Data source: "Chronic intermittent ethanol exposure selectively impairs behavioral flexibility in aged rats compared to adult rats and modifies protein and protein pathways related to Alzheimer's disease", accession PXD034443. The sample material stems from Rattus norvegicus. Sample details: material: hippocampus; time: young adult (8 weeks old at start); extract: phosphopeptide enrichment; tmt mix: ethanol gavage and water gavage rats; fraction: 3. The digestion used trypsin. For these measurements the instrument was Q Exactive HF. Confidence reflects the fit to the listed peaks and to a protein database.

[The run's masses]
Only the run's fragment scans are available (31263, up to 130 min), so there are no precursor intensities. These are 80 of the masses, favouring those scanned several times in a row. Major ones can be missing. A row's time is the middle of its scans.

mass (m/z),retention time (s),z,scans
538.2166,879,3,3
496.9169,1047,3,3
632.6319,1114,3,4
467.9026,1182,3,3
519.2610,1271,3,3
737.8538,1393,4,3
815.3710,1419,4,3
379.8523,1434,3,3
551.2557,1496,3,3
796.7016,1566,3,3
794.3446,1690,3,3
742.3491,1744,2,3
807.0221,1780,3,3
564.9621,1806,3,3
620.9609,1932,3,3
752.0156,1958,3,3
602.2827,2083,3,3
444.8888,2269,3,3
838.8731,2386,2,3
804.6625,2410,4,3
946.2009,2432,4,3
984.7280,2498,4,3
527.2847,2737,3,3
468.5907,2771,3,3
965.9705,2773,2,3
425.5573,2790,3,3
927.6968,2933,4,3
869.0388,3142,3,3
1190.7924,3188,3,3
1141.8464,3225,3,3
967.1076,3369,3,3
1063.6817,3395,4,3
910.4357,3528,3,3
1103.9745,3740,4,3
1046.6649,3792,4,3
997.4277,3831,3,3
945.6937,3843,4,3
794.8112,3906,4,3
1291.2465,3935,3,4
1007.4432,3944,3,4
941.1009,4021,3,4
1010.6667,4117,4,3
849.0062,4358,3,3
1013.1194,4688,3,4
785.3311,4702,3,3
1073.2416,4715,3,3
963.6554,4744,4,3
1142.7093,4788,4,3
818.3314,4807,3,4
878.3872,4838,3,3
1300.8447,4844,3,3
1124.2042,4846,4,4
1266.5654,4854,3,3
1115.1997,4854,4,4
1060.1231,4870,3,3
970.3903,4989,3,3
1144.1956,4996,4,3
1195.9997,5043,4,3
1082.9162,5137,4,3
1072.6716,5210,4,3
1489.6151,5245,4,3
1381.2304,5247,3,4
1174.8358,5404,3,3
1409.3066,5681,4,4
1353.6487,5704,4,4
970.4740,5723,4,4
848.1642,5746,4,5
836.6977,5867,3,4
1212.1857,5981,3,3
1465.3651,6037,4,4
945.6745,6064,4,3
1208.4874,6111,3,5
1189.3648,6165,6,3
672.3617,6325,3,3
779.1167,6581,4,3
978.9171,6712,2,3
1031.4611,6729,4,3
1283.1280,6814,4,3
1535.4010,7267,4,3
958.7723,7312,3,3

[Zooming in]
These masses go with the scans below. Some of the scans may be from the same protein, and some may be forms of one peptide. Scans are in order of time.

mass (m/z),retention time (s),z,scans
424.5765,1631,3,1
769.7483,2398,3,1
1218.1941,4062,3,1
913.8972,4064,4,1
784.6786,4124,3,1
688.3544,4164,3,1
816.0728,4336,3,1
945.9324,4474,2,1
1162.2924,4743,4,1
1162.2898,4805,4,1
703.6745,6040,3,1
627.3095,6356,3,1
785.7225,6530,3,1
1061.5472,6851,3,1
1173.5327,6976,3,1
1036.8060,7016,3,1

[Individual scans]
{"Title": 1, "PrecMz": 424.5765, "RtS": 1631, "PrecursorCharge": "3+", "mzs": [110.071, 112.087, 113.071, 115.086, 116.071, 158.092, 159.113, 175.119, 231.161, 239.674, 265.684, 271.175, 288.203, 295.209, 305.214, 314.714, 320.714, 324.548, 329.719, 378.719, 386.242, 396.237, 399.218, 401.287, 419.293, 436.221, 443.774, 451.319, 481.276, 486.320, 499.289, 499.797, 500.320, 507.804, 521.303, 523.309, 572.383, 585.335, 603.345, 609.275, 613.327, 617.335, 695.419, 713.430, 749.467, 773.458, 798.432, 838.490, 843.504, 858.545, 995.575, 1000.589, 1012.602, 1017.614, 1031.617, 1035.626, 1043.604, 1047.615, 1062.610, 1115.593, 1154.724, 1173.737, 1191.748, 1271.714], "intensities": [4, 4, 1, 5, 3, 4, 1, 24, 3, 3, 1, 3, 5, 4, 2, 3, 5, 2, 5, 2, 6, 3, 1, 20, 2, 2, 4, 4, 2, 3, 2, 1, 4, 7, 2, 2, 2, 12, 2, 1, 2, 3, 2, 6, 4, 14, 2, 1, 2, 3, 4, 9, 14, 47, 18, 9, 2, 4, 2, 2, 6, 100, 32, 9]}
Marked peaks: none
Candidate peptides: no peptide assigned

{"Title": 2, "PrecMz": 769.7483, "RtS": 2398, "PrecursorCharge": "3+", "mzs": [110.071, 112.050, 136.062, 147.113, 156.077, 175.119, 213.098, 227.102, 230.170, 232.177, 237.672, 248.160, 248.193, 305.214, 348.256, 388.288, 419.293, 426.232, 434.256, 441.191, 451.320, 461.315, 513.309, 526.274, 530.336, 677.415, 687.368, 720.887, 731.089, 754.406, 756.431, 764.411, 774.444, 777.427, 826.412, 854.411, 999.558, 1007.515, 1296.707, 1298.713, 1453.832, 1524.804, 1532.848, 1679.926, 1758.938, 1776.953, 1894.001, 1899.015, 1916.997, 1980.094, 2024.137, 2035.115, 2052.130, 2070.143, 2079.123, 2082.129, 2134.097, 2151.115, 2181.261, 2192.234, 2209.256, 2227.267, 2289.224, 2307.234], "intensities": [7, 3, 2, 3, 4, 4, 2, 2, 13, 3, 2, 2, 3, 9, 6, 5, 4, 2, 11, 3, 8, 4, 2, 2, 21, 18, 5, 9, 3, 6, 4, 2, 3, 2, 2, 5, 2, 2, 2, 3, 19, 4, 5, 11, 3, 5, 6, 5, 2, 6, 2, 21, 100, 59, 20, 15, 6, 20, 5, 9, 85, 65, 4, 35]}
Marked peaks: 305.214 is whole tag; 451.320 is y_1; 461.315 is b_1; 530.336 is b_2-H3PO4; 677.415 is y_3; 756.431 is b_4-H3PO4; 826.412 is a_4; 854.411 is b_4; 1453.832 is y_7; 1532.848 is b_8-H3PO4; 1679.926 is y_9; 1758.938 is b_10-H3PO4; 2307.234 is prec
Candidate peptides:
1. [+304.2071]-RS[+79.9663]PEPC[+57.0215]SK[+304.2071]PEK[+304.2071] (confidence 0.90)
From: MLLT1, super elongation complex subunit (Mllt1, M0R462)

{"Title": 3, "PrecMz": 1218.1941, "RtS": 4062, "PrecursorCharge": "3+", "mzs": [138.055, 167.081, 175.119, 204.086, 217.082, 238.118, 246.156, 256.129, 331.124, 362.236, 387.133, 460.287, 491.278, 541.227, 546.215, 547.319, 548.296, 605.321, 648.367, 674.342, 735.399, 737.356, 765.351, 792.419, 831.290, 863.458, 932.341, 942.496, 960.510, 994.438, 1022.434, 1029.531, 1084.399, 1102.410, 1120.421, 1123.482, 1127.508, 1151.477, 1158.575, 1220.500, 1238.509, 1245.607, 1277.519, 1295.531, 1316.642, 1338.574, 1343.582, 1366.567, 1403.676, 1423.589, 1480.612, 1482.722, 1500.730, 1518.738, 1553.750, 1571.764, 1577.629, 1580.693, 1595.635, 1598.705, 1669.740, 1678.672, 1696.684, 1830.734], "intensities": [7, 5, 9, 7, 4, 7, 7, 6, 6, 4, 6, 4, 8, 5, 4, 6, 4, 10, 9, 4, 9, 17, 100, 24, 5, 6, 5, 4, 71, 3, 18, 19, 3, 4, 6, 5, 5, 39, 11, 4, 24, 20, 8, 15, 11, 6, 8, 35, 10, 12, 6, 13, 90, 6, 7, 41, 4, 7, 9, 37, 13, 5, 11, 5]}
Marked peaks: 175.119 is y_1; 217.082 is int. ES; 238.118 is int. APS-H2O; 246.156 is y_2; 256.129 is int. APS; 331.124 is int. GGDT; 362.236 is b_1; 387.133 is int. PC[+57.0215]E; 460.287 is y_4; 491.278 is b_2; 547.319 is y_5; 548.296 is b_3; 605.321 is b_4; 648.367 is y_6; 735.399 is y_7; 737.356 is a_5; 765.351 is b_5; 792.419 is y_8; 863.458 is y_9; 942.496 is y_10-H2O; 960.510 is y_10; 994.438 is a_7; 1022.434 is b_7; 1029.531 is y_11-H3PO4; 1123.482 is a_8; 1127.508 is y_11; 1151.477 is b_8; 1158.575 is y_12-H3PO4; 1220.500 is b_9-H2O; 1238.509 is b_9; 1245.607 is y_13-H3PO4; 1277.519 is b_10-H2O; 1295.531 is b_10; 1316.642 is y_14-H3PO4; 1338.574 is a_11; 1343.582 is y_13; 1366.567 is b_11; 1403.676 is y_15-H3PO4; 1423.589 is b_12; 1480.612 is b_13; 1500.730 is y_16-H3PO4; 1571.764 is y_17-H3PO4; 1577.629 is b_14-H2O; 1580.693 is y_16-H2O; 1595.635 is b_14; 1598.705 is y_16; 1669.740 is y_17; 1678.672 is b_15-H2O; 1696.684 is b_15
Candidate peptides:
1. [+304.2071]-GEGGC[+57.0215]PC[+57.0215]ESGAGGDTSTVAPSASES[+79.9663]PAGSTSTLAR (confidence 0.99)
From: Transmembrane protein 132A (Tmem132a, Q80WF4)

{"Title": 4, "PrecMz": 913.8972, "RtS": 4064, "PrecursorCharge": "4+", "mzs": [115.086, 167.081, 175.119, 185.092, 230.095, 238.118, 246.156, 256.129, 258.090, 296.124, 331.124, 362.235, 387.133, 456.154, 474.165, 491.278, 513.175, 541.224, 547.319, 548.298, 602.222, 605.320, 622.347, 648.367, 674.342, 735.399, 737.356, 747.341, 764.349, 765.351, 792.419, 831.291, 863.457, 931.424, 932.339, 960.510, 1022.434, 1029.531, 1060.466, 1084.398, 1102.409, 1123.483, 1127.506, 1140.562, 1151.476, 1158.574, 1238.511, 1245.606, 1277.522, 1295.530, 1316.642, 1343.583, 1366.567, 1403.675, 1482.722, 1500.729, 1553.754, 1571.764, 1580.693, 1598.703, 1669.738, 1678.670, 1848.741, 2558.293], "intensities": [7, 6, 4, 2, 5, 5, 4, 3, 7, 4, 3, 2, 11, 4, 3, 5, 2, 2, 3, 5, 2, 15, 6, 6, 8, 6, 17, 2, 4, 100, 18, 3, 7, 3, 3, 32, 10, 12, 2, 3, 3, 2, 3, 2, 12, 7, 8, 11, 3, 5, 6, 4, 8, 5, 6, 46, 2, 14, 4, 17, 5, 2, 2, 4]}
The same neutral mass as scan 3, at another charge and at about the same time. Shared peaks include that scan's y_7, y_8, y_9, y_10, y_11, y_13, y_16 and y_17.
Marked peaks: 167.081 is int. PS-H2O; 175.119 is y_1; 185.092 is int. PS; 230.095 is int. C[+57.0215]P-CO; 238.118 is int. APS-H2O; 246.156 is y_2; 256.129 is int. APS; 258.090 is int. C[+57.0215]P; 331.124 is int. GGDT; 362.235 is b_1; 387.133 is int. PC[+57.0215]E; 474.165 is int. PC[+57.0215]ES; 491.278 is b_2; 547.319 is y_5; 548.298 is b_3; 602.222 is int. PC[+57.0215]ESGA; 605.320 is b_4; 648.367 is y_6; 735.399 is y_7; 737.356 is a_5; 747.341 is b_5-H2O; 765.351 is b_5; 792.419 is y_8; 863.457 is y_9; 960.510 is y_10; 1022.434 is b_7; 1029.531 is y_11-H3PO4; 1123.483 is a_8; 1127.506 is y_11; 1151.476 is b_8; 1158.574 is y_12-H3PO4; 1238.511 is b_9; 1245.606 is y_13-H3PO4; 1277.522 is b_10-H2O; 1295.530 is b_10; 1316.642 is y_14-H3PO4; 1343.583 is y_13; 1366.567 is b_11; 1403.675 is y_15-H3PO4; 1500.729 is y_16-H3PO4; 1571.764 is y_17-H3PO4; 1580.693 is y_16-H2O; 1598.703 is y_16; 1669.738 is y_17; 1678.670 is b_15-H2O
Candidate peptides:
1. [+304.2071]-GEGGC[+57.0215]PC[+57.0215]ESGAGGDTSTVAPSASES[+79.9663]PAGSTSTLAR (confidence 0.99)
From: Transmembrane protein 132A (Tmem132a, Q80WF4)

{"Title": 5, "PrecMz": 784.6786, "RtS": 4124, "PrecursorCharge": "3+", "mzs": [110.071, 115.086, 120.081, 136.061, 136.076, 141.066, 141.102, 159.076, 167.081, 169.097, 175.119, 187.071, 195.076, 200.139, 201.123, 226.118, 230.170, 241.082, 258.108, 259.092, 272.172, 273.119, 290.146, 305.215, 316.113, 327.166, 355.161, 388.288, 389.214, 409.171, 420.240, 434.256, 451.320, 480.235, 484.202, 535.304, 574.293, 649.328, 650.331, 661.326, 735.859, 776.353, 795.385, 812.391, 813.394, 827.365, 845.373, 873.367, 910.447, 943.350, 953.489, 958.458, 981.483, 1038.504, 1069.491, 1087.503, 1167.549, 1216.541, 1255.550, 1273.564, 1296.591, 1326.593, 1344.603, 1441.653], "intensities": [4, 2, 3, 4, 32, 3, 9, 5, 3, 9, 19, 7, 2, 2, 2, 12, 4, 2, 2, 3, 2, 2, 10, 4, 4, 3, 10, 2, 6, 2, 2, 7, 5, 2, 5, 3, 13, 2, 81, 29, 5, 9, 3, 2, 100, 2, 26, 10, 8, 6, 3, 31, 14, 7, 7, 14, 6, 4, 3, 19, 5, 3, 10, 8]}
Marked peaks: 136.076 is imm(Y); 141.102 is int. PA-CO; 159.076 is int. GE-CO; 169.097 is int. PA; 175.119 is y_1; 187.071 is int. GE; 226.118 is int. PAG; 241.082 is int. EE-H2O; 258.108 is int. AGE; 259.092 is int. EE; 273.119 is y_2-NH3; 290.146 is y_2; 305.215 is whole tag; 316.113 is int. GEE; 355.161 is int. PAGE; 389.214 is y_3; 434.256 is b_1; 484.202 is int. PAGEE; 535.304 is b_2; 574.293 is y_5; 650.331 is b_3; 661.326 is y_6; 776.353 is y_7; 795.385 is b_4-H2O; 813.394 is b_4; 845.373 is y_8-H3PO4; 910.447 is b_5; 943.350 is y_8; 953.489 is a_6; 958.458 is y_9-H3PO4; 981.483 is b_6; 1038.504 is b_7; 1087.503 is y_10-H3PO4; 1167.549 is b_8; 1216.541 is y_11-H3PO4; 1273.564 is y_12-H3PO4; 1296.591 is b_9; 1344.603 is y_13-H3PO4; 1441.653 is y_14-H3PO4
Candidate peptides:
1. [+304.2071]-ETDYPAGEELS[+79.9663]DSGQVDR (confidence 0.99)
From: C-Jun-amino-terminal kinase-interacting protein 4 (Spag9, A0A0G2K6E8)

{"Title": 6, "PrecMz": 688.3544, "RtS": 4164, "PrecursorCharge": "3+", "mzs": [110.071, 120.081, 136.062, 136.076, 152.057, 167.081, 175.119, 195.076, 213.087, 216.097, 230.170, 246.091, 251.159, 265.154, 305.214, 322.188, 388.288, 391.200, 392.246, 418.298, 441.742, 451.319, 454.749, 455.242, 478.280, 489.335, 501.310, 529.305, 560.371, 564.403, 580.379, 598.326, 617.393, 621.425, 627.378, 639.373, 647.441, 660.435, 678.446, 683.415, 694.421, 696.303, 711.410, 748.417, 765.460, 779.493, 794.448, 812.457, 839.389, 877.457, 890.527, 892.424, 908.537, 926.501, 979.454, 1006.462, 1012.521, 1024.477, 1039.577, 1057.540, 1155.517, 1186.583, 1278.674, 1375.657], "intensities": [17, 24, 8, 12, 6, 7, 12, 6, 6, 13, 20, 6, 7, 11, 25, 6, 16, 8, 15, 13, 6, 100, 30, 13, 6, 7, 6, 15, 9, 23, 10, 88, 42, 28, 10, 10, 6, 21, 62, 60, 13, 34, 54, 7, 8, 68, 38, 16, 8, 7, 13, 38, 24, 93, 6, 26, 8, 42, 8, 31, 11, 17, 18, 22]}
Marked peaks: 110.071 is imm(H); 216.097 is int. TN; 246.091 is int. NM; 265.154 is b_2 2+; 305.214 is whole tag; 392.246 is b_1; 451.319 is y_1; 501.310 is a_2; 529.305 is b_2; 564.403 is y_2; 598.326 is b_3-H3PO4; 621.425 is y_3; 660.435 is y_4-H2O; 678.446 is y_4; 696.303 is b_3; 711.410 is b_4-H3PO4; 779.493 is y_5; 812.457 is b_5-H3PO4; 890.527 is y_6-H2O; 892.424 is b_5-H2O; 908.537 is y_6; 926.501 is b_6-H3PO4; 1006.462 is b_6-H2O; 1024.477 is b_6; 1039.577 is y_7; 1057.540 is b_7-H3PO4; 1155.517 is b_7; 1186.583 is b_8-H3PO4
Candidate peptides:
1. [+304.2071]-SHS[+79.9663]ITNMETGGLK[+304.2071] (confidence 0.99)
From: Erbin (Erbin, A0A8I6AE43)

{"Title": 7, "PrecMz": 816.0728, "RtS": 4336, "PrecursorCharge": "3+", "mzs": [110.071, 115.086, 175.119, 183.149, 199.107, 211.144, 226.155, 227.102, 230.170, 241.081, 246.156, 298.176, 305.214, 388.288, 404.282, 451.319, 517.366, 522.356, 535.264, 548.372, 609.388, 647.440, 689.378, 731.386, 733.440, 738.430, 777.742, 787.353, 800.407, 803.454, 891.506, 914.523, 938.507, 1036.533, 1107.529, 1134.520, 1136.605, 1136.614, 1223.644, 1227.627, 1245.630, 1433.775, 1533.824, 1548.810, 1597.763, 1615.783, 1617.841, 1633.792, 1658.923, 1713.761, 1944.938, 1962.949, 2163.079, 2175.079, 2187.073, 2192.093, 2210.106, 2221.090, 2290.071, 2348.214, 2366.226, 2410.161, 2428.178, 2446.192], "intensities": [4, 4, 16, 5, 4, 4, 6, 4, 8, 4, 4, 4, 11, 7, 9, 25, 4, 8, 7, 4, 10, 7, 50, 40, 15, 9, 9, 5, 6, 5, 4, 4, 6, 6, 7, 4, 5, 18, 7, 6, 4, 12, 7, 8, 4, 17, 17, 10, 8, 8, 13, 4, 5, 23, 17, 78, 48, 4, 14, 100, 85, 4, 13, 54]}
Marked peaks: 175.119 is y_1; 305.214 is whole tag; 404.282 is b_1; 517.366 is b_2; 535.264 is y_4; 731.386 is y_6; 733.440 is b_4; 800.407 is y_7-H3PO4; 891.506 is b_6; 1134.520 is y_9-NH3; 1227.627 is y_11-H3PO4; 1548.810 is b_12; 1615.783 is y_15-H3PO4; 1617.841 is b_13-H3PO4; 1713.761 is y_15; 1944.938 is y_18-H3PO4; 2446.192 is prec
Candidate peptides:
1. [+304.2071]-VLTDTGTESSPRS[+79.9663]PVC[+57.0215]SLR (confidence 0.95)
From: Exosome complex component RRP46 (Exosc5, B2RZ47)

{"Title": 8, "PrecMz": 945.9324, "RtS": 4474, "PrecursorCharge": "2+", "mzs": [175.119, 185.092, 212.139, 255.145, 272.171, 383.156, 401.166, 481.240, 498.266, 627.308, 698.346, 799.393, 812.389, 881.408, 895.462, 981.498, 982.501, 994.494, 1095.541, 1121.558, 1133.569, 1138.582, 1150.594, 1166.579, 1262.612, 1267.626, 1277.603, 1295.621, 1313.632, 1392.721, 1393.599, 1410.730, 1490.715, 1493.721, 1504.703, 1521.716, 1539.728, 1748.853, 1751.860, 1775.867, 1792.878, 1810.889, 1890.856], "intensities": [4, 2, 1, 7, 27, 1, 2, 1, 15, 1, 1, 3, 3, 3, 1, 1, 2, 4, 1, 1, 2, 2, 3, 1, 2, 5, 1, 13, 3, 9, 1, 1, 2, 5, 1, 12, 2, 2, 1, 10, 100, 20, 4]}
Marked peaks: 175.119 is y_1; 185.092 is b_2; 255.145 is y_2-NH3; 272.171 is y_2; 383.156 is b_4-H2O; 401.166 is b_4; 481.240 is y_4-NH3; 498.266 is y_4; 627.308 is y_5; 698.346 is y_6; 799.393 is b_7; 812.389 is y_7; 881.408 is y_8-H3PO4; 981.498 is b_9-H3PO4; 982.501 is b_9-H3PO4 13C; 994.494 is y_9-H3PO4; 1095.541 is b_10-H3PO4; 1150.594 is y_10-H3PO4; 1166.579 is b_11-H3PO4; 1295.621 is b_12-H3PO4; 1392.721 is y_12-H3PO4; 1393.599 is b_12; 1521.716 is b_14-H3PO4; 1890.856 is prec
Candidate peptides:
1. [+42.0106]-AATDLERIS[+79.9663]NAEPEPR (confidence 0.99)
From: Septin-8 (Septin8, B0BNF1)

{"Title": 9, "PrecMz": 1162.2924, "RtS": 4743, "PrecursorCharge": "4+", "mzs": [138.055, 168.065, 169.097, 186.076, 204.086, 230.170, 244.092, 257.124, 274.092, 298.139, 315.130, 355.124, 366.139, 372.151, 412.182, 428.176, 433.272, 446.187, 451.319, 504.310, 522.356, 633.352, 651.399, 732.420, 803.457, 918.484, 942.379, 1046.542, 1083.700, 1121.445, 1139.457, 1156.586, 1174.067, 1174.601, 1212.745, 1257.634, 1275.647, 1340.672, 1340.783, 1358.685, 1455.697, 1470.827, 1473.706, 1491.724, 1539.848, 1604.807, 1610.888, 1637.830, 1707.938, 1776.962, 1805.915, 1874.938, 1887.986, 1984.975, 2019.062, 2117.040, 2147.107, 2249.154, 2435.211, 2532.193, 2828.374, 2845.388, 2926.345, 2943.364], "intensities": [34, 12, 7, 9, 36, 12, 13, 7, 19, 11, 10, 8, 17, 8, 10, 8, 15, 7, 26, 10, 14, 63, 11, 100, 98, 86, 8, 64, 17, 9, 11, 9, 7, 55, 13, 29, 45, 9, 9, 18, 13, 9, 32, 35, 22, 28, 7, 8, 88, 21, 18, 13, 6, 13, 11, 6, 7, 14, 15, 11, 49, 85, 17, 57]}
Marked peaks: 169.097 is int. PA; 244.092 is int. DQ; 257.124 is int. QQ; 298.139 is int. PAE; 315.130 is int. ADQ; 372.151 is int. DQQ; 412.182 is int. PAEN; 433.272 is b_1; 446.187 is int. QTTD; 451.319 is y_1; 504.310 is b_2; 522.356 is y_2; 633.352 is b_3; 651.399 is y_3; 732.420 is b_4; 803.457 is b_5; 918.484 is b_6; 1046.542 is b_7; 1083.700 is y_4; 1156.586 is b_8-H2O; 1174.067 is y_15-H3PO4 2+; 1174.601 is b_8; 1212.745 is y_5; 1257.634 is b_9-H2O; 1275.647 is b_9; 1358.685 is b_10-H2O; 1470.827 is y_7; 1473.706 is b_11-H2O; 1491.724 is b_11; 1539.848 is y_8-H3PO4; 1604.807 is b_12; 1610.888 is y_9-H3PO4; 1637.830 is y_8; 1707.938 is y_10-H3PO4; 1805.915 is y_10; 1874.938 is y_11-H3PO4; 2117.040 is y_13-H3PO4
Candidate peptides:
1. [+304.2071]-QAEVADQQTTDLPAENGETENQS[+79.9663]PAS[+79.9663]EEEK[+304.2071]EAK[+304.2071] (confidence 0.98)
From: High-mobility group nucleosome binding domain 1 (Hmgn1, Q5U1W8)

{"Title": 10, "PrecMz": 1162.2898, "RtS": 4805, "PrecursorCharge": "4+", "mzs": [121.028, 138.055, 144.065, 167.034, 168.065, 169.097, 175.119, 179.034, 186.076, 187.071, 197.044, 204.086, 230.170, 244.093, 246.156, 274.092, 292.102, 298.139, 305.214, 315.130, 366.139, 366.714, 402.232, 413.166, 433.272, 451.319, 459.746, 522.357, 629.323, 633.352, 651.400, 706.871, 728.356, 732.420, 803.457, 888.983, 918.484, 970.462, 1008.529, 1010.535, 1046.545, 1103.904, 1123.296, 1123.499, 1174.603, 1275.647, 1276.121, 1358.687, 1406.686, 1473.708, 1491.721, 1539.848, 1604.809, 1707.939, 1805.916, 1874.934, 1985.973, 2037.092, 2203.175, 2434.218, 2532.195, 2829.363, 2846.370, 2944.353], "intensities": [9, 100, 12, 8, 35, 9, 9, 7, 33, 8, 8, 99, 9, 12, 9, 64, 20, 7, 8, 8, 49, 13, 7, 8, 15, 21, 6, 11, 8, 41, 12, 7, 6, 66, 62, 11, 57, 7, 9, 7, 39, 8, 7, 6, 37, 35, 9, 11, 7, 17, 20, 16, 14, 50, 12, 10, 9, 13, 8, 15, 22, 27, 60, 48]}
The same precursor as scan 9. The peaks in common include that scan's b_8, b_9, b_11, b_12, y_1, y_2, y_3 and y_10.
Marked peaks: 169.097 is int. PA; 187.071 is int. AD; 244.093 is int. DQ; 298.139 is int. PAE; 305.214 is whole tag; 315.130 is int. ADQ; 433.272 is b_1; 451.319 is y_1; 522.357 is y_2; 633.352 is b_3; 651.400 is y_3; 732.420 is b_4; 803.457 is b_5; 918.484 is b_6; 1046.545 is b_7; 1174.603 is b_8; 1275.647 is b_9; 1358.687 is b_10-H2O; 1473.708 is b_11-H2O; 1491.721 is b_11; 1539.848 is y_8-H3PO4; 1604.809 is b_12; 1707.939 is y_10-H3PO4; 1805.916 is y_10; 1874.934 is y_11-H3PO4; 2944.353 is y_21-H3PO4
Candidate peptides:
1. [+304.2071]-QAEVADQQTTDLPAENGETENQS[+79.9663]PAS[+79.9663]EEEK[+304.2071]EAK[+304.2071] (confidence 0.95)
From: High-mobility group nucleosome binding domain 1 (Hmgn1, Q5U1W8)

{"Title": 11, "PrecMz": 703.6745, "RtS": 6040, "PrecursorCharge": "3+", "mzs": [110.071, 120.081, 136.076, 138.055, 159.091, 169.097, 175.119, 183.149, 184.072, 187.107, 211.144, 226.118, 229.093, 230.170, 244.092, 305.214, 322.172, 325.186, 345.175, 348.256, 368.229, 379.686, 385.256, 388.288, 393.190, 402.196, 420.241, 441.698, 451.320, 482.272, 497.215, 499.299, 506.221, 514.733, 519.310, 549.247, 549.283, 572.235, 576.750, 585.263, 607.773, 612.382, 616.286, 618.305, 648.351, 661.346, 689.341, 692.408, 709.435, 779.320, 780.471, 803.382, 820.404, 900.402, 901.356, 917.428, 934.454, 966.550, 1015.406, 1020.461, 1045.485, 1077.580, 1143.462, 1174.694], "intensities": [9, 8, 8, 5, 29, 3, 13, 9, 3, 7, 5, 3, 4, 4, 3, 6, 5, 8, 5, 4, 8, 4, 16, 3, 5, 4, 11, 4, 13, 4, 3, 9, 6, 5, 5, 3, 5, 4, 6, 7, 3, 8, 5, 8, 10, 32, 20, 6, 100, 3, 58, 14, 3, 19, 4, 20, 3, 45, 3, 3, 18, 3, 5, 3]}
Marked peaks: 159.091 is imm(W); 169.097 is int. AP; 175.119 is y_1; 183.149 is int. PL-CO; 211.144 is int. PL; 229.093 is int. NN; 305.214 is whole tag; 325.186 is int. PLN; 368.229 is y_3-NH3; 385.256 is y_3; 420.241 is b_1; 482.272 is y_4-NH3; 499.299 is y_4; 549.283 is b_2; 612.382 is y_5; 618.305 is b_3-H3PO4; 689.341 is b_4-H3PO4; 692.408 is y_6-NH3; 709.435 is y_6; 780.471 is y_7; 803.382 is b_5-H3PO4; 901.356 is b_5; 917.428 is b_6-H3PO4; 966.550 is y_8; 1015.406 is b_6; 1045.485 is b_7-H3PO4; 1077.580 is y_9-NH3; 1143.462 is b_7
Candidate peptides:
1. [+304.2071]-DES[+79.9663]ANNQWAPLNPIR (confidence 0.99)
From: Protein jagged-2 (Jag2, P97607)

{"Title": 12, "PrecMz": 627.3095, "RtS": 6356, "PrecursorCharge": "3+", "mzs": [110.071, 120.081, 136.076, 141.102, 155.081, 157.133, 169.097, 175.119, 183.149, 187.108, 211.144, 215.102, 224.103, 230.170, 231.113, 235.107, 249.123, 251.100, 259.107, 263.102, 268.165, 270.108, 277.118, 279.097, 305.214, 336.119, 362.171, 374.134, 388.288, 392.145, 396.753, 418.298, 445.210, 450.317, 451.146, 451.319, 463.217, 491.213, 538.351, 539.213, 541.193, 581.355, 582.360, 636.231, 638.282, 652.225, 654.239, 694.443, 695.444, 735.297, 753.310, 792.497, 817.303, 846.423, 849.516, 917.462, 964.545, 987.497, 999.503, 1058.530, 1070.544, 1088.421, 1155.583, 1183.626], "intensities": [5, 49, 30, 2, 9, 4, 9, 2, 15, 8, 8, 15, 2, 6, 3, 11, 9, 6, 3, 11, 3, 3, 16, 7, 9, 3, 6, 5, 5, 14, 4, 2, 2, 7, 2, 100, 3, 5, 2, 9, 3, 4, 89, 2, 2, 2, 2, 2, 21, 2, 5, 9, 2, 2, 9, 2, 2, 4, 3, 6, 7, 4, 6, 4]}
Marked peaks: 120.081 is imm(F); 136.076 is imm(Y); 155.081 is int. GP; 183.149 is int. PL-CO; 187.108 is a_2; 211.144 is int. PL; 215.102 is b_2; 235.107 is int. DF-CO; 249.123 is int. FE-CO; 251.100 is int. DY-CO; 259.107 is int. FE-H2O; 263.102 is int. DF; 268.165 is int. GPL; 270.108 is int. DGP; 277.118 is int. FE; 279.097 is int. DY; 305.214 is whole tag; 336.119 is int. YDG; 362.171 is b_3; 374.134 is int. DFE-H2O; 392.145 is int. DFE; 396.753 is y_4 2+; 451.146 is int. DYDG; 451.319 is y_1; 463.217 is a_4; 491.213 is b_4; 539.213 is int. DFEF; 541.193 is int. FDYD; 582.360 is y_2; 638.282 is b_5; 695.444 is y_3; 735.297 is b_6-H2O; 753.310 is b_6; 792.497 is y_4; 849.516 is y_5; 964.545 is y_6; 1088.421 is b_9
Candidate peptides:
1. VDFEFDYDGPLMK[+304.2071] (confidence 0.99)
From: 4-aminobutyrate aminotransferase, mitochondrial (Abat, P50554)

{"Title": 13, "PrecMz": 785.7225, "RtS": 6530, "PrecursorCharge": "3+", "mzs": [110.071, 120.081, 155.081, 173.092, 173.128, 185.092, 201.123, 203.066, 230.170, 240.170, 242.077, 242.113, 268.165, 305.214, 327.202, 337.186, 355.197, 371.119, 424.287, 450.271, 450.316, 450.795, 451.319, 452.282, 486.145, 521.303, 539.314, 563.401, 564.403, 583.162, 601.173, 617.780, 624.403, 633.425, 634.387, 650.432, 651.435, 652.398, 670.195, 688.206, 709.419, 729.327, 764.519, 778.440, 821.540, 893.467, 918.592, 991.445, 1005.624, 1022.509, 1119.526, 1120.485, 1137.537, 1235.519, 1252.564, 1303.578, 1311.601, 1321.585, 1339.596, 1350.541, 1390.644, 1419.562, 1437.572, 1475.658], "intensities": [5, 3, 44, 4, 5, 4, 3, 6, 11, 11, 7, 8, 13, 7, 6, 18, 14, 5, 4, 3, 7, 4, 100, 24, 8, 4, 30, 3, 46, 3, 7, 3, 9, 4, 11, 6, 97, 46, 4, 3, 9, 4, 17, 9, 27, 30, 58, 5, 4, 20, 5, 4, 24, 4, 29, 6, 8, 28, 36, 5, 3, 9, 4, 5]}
Marked peaks: 120.081 is imm(F); 155.081 is int. PG; 173.128 is int. SI-CO; 185.092 is int. SP; 201.123 is int. SI; 203.066 is int. DS; 242.113 is int. SPG; 268.165 is int. PGL; 305.214 is whole tag; 355.197 is int. SPGL; 424.287 is a_1; 450.795 is y_6-H2O 2+; 451.319 is y_1; 452.282 is b_1; 521.303 is b_2-H2O; 539.314 is b_2; 564.403 is y_2; 624.403 is a_3; 633.425 is y_3-H2O; 634.387 is b_3-H2O; 651.435 is y_3; 652.398 is b_3; 709.419 is b_4; 764.519 is y_4; 778.440 is b_5-H3PO4; 821.540 is y_5; 893.467 is b_6-H3PO4; 918.592 is y_6; 991.445 is b_6; 1005.624 is y_7; 1022.509 is b_7-H3PO4; 1120.485 is b_7; 1137.537 is b_8-H3PO4; 1235.519 is b_8; 1252.564 is b_9-H3PO4; 1339.596 is b_10-H3PO4; 1350.541 is b_9; 1419.562 is b_10-H2O; 1437.572 is b_10
Candidate peptides:
1. [+304.2071]-FSIGS[+79.9663]DEDDSPGLSIK[+304.2071] (confidence 0.99)
From: Anion exchange protein 3 (Slc4a3, P23348)

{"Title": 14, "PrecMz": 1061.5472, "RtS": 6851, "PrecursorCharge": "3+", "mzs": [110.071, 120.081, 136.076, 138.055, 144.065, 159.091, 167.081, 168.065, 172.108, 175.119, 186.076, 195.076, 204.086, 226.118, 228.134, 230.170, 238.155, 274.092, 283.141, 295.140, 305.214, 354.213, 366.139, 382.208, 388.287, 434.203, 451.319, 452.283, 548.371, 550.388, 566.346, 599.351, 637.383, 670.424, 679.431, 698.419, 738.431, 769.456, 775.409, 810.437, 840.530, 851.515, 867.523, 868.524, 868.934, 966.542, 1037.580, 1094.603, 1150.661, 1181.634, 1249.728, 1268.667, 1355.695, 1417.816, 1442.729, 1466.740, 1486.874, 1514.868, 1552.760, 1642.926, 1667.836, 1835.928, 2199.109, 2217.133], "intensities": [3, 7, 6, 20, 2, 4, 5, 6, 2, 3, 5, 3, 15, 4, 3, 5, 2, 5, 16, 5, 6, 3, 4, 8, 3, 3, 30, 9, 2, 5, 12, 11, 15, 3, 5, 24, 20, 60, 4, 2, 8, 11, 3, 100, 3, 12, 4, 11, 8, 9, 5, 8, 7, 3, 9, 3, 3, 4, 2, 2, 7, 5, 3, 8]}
Marked peaks: 120.081 is imm(F); 226.118 is int. PQ; 228.134 is int. QV; 283.141 is int. PGQ; 305.214 is whole tag; 382.208 is int. VPGQ; 451.319 is y_1; 452.283 is b_1; 566.346 is y_2; 599.351 is b_2; 637.383 is y_3; 670.424 is a_3; 698.419 is b_3; 738.431 is y_4; 769.456 is b_4; 840.530 is a_5; 851.515 is y_5; 868.524 is b_5; 868.934 is y_15-H3PO4 2+; 966.542 is y_6; 1037.580 is y_7; 1094.603 is y_8; 1150.661 is b_8; 1181.634 is y_9; 1249.728 is b_9; 1268.667 is y_10; 1355.695 is y_11; 1417.816 is b_11-H3PO4; 1442.729 is y_12; 1514.868 is b_12-H3PO4; 1642.926 is b_13-H3PO4; 1667.836 is y_14; 1835.928 is y_16-H3PO4
Candidate peptides:
1. [+304.2071]-FFVAVPGQVVS[+79.9663]PQSSSSGADLTADK[+304.2071] (confidence 0.99)
From: C-Jun-amino-terminal kinase-interacting protein 4 (Spag9, A0A0G2K6E8)

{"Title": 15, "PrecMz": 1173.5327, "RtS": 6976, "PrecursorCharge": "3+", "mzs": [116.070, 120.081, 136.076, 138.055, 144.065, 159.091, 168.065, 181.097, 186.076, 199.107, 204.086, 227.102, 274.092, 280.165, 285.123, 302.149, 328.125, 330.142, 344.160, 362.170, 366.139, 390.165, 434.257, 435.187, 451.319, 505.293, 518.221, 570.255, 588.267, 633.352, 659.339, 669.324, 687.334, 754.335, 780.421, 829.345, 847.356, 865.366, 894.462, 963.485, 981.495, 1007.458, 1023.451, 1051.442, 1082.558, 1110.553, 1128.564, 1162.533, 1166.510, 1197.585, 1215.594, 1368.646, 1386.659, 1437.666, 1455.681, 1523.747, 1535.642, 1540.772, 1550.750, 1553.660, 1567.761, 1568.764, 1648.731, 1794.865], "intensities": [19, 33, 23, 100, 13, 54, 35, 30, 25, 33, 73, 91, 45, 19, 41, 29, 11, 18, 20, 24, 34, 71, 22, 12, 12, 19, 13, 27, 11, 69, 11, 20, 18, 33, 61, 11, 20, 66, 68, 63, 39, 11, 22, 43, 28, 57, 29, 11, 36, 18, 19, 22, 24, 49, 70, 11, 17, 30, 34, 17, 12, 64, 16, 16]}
Marked peaks: 116.070 is y_1; 120.081 is imm(F); 136.076 is imm(Y); 159.091 is imm(W); 181.097 is int. PT-H2O; 199.107 is int. PT; 227.102 is int. PE; 302.149 is y_2; 330.142 is int. SGGQ; 344.160 is int. YPT-H2O; 362.170 is int. YPT; 390.165 is int. PEY; 434.257 is b_1; 435.187 is int. PSYS; 505.293 is b_2; 588.267 is int. PEYPT; 633.352 is b_3; 687.334 is int. PEYPTV; 780.421 is b_4; 894.462 is b_5; 963.485 is b_6-H2O; 981.495 is b_6; 1051.442 is y_10-H2O; 1110.553 is b_7-H2O; 1128.564 is b_7; 1166.510 is y_11; 1197.585 is b_8-H2O; 1215.594 is b_8; 1368.646 is b_10-H2O; 1386.659 is b_10; 1455.681 is b_11-H3PO4; 1535.642 is b_11-H2O; 1553.660 is b_11; 1568.764 is b_12-H3PO4; 1648.731 is b_12-H2O; 1794.865 is b_14-H3PO4
Candidate peptides:
1. [+304.2071]-EAQFNSFSGNS[+79.9663]LPEYPTVPSYSTSGGQWP (confidence 0.95)
From: Secretory carrier-associated membrane protein (Scamp4, A0ABZ3NNB9)

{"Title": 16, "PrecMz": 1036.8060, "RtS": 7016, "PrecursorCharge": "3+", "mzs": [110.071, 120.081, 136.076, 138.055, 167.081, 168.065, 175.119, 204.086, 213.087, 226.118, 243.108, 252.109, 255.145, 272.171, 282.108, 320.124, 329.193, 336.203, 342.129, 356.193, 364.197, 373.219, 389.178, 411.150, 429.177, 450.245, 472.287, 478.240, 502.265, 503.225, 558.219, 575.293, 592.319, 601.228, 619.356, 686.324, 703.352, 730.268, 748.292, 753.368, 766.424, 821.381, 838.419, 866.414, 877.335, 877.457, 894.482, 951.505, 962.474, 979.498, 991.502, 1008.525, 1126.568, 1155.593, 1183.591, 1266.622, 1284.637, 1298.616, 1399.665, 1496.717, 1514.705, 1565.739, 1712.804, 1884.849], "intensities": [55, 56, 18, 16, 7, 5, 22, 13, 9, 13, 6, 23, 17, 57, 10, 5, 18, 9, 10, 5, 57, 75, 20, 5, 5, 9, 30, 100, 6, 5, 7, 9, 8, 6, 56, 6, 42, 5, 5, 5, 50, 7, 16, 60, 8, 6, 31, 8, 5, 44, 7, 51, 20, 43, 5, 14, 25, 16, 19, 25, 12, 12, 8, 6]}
Marked peaks: 110.071 is imm(H); 120.081 is imm(F); 136.076 is imm(Y); 175.119 is y_1; 213.087 is int. PD; 226.118 is int. PQ; 243.108 is int. NQ; 252.109 is int. HN; 255.145 is y_2-NH3; 272.171 is y_2; 320.124 is int. FGD; 336.203 is a_3; 342.129 is int. PDE; 356.193 is y_3-NH3; 364.197 is b_3; 373.219 is y_3; 450.245 is a_4; 472.287 is y_4; 478.240 is b_4; 502.265 is int. PQYI; 503.225 is int. NPQY; 575.293 is b_5; 619.356 is y_5; 686.324 is b_6-NH3; 703.352 is b_6; 766.424 is y_6; 838.419 is a_7; 866.414 is b_7; 877.457 is y_7-NH3; 894.482 is y_7; 951.505 is a_8; 962.474 is b_8-NH3; 979.498 is b_8; 991.502 is y_8-NH3; 1008.525 is y_8; 1126.568 is b_9; 1155.593 is y_9; 1183.591 is b_10; 1266.622 is y_10-H2O; 1284.637 is y_10; 1298.616 is b_11; 1399.665 is y_11; 1496.717 is y_12; 1514.705 is b_13-H3PO4; 1565.739 is y_13-H3PO4; 1712.804 is y_14-H3PO4; 1884.849 is y_16-H3PO4
Candidate peptides:
1. [+42.0106]-ALHNPQYIFGDFS[+79.9663]PDEFNQFFVTPR (confidence 0.99)
From: Ubiquitin carboxyl-terminal hydrolase 10 (Usp10, Q3KR59)

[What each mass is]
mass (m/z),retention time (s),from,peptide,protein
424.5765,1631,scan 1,unassigned,-
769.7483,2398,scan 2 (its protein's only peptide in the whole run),[+304.2071]-RS[+79.9663]PEPC[+57.0215]SK[+304.2071]PEK[+304.2071],Mllt1 (rests on one peptide)
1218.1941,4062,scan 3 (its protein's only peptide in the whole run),[+304.2071]-GEGGC[+57.0215]PC[+57.0215]ESGAGGDTSTVAPSASES[+79.9663]PAGSTSTLAR,Tmem132a (rests on one peptide)
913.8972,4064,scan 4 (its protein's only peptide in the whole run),[+304.2071]-GEGGC[+57.0215]PC[+57.0215]ESGAGGDTSTVAPSASES[+79.9663]PAGSTSTLAR,Tmem132a (rests on one peptide)
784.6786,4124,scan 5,[+304.2071]-ETDYPAGEELS[+79.9663]DSGQVDR,Spag9
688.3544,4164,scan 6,[+304.2071]-SHS[+79.9663]ITNMETGGLK[+304.2071],Erbin
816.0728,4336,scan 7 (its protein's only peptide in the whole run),[+304.2071]-VLTDTGTESSPRS[+79.9663]PVC[+57.0215]SLR,Exosc5 (rests on one peptide)
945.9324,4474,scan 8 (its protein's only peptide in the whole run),[+42.0106]-AATDLERIS[+79.9663]NAEPEPR,Septin8 (rests on one peptide)
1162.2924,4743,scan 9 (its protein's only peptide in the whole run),[+304.2071]-QAEVADQQTTDLPAENGETENQS[+79.9663]PAS[+79.9663]EEEK[+304.2071]EAK[+304.2071],Hmgn1 (rests on one peptide)
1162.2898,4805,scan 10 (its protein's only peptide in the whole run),[+304.2071]-QAEVADQQTTDLPAENGETENQS[+79.9663]PAS[+79.9663]EEEK[+304.2071]EAK[+304.2071],Hmgn1 (rests on one peptide)
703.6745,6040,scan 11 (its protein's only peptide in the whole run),[+304.2071]-DES[+79.9663]ANNQWAPLNPIR,Jag2 (rests on one peptide)
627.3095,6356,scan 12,VDFEFDYDGPLMK[+304.2071],Abat
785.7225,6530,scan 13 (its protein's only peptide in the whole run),[+304.2071]-FSIGS[+79.9663]DEDDSPGLSIK[+304.2071],Slc4a3 (rests on one peptide)
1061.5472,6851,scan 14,[+304.2071]-FFVAVPGQVVS[+79.9663]PQSSSSGADLTADK[+304.2071],Spag9
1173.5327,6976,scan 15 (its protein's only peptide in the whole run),[+304.2071]-EAQFNSFSGNS[+79.9663]LPEYPTVPSYSTSGGQWP,Scamp4 (rests on one peptide)
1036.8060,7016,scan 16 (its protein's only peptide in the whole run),[+42.0106]-ALHNPQYIFGDFS[+79.9663]PDEFNQFFVTPR,Usp10 (rests on one peptide)

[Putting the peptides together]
- Scans 5 and 14: 2 peptides of C-Jun-amino-terminal kinase-interacting protein 4 (Spag9, A0A0G2K6E8). These scans cover residues 807-824 and 1245-1269 of its 1352 residues.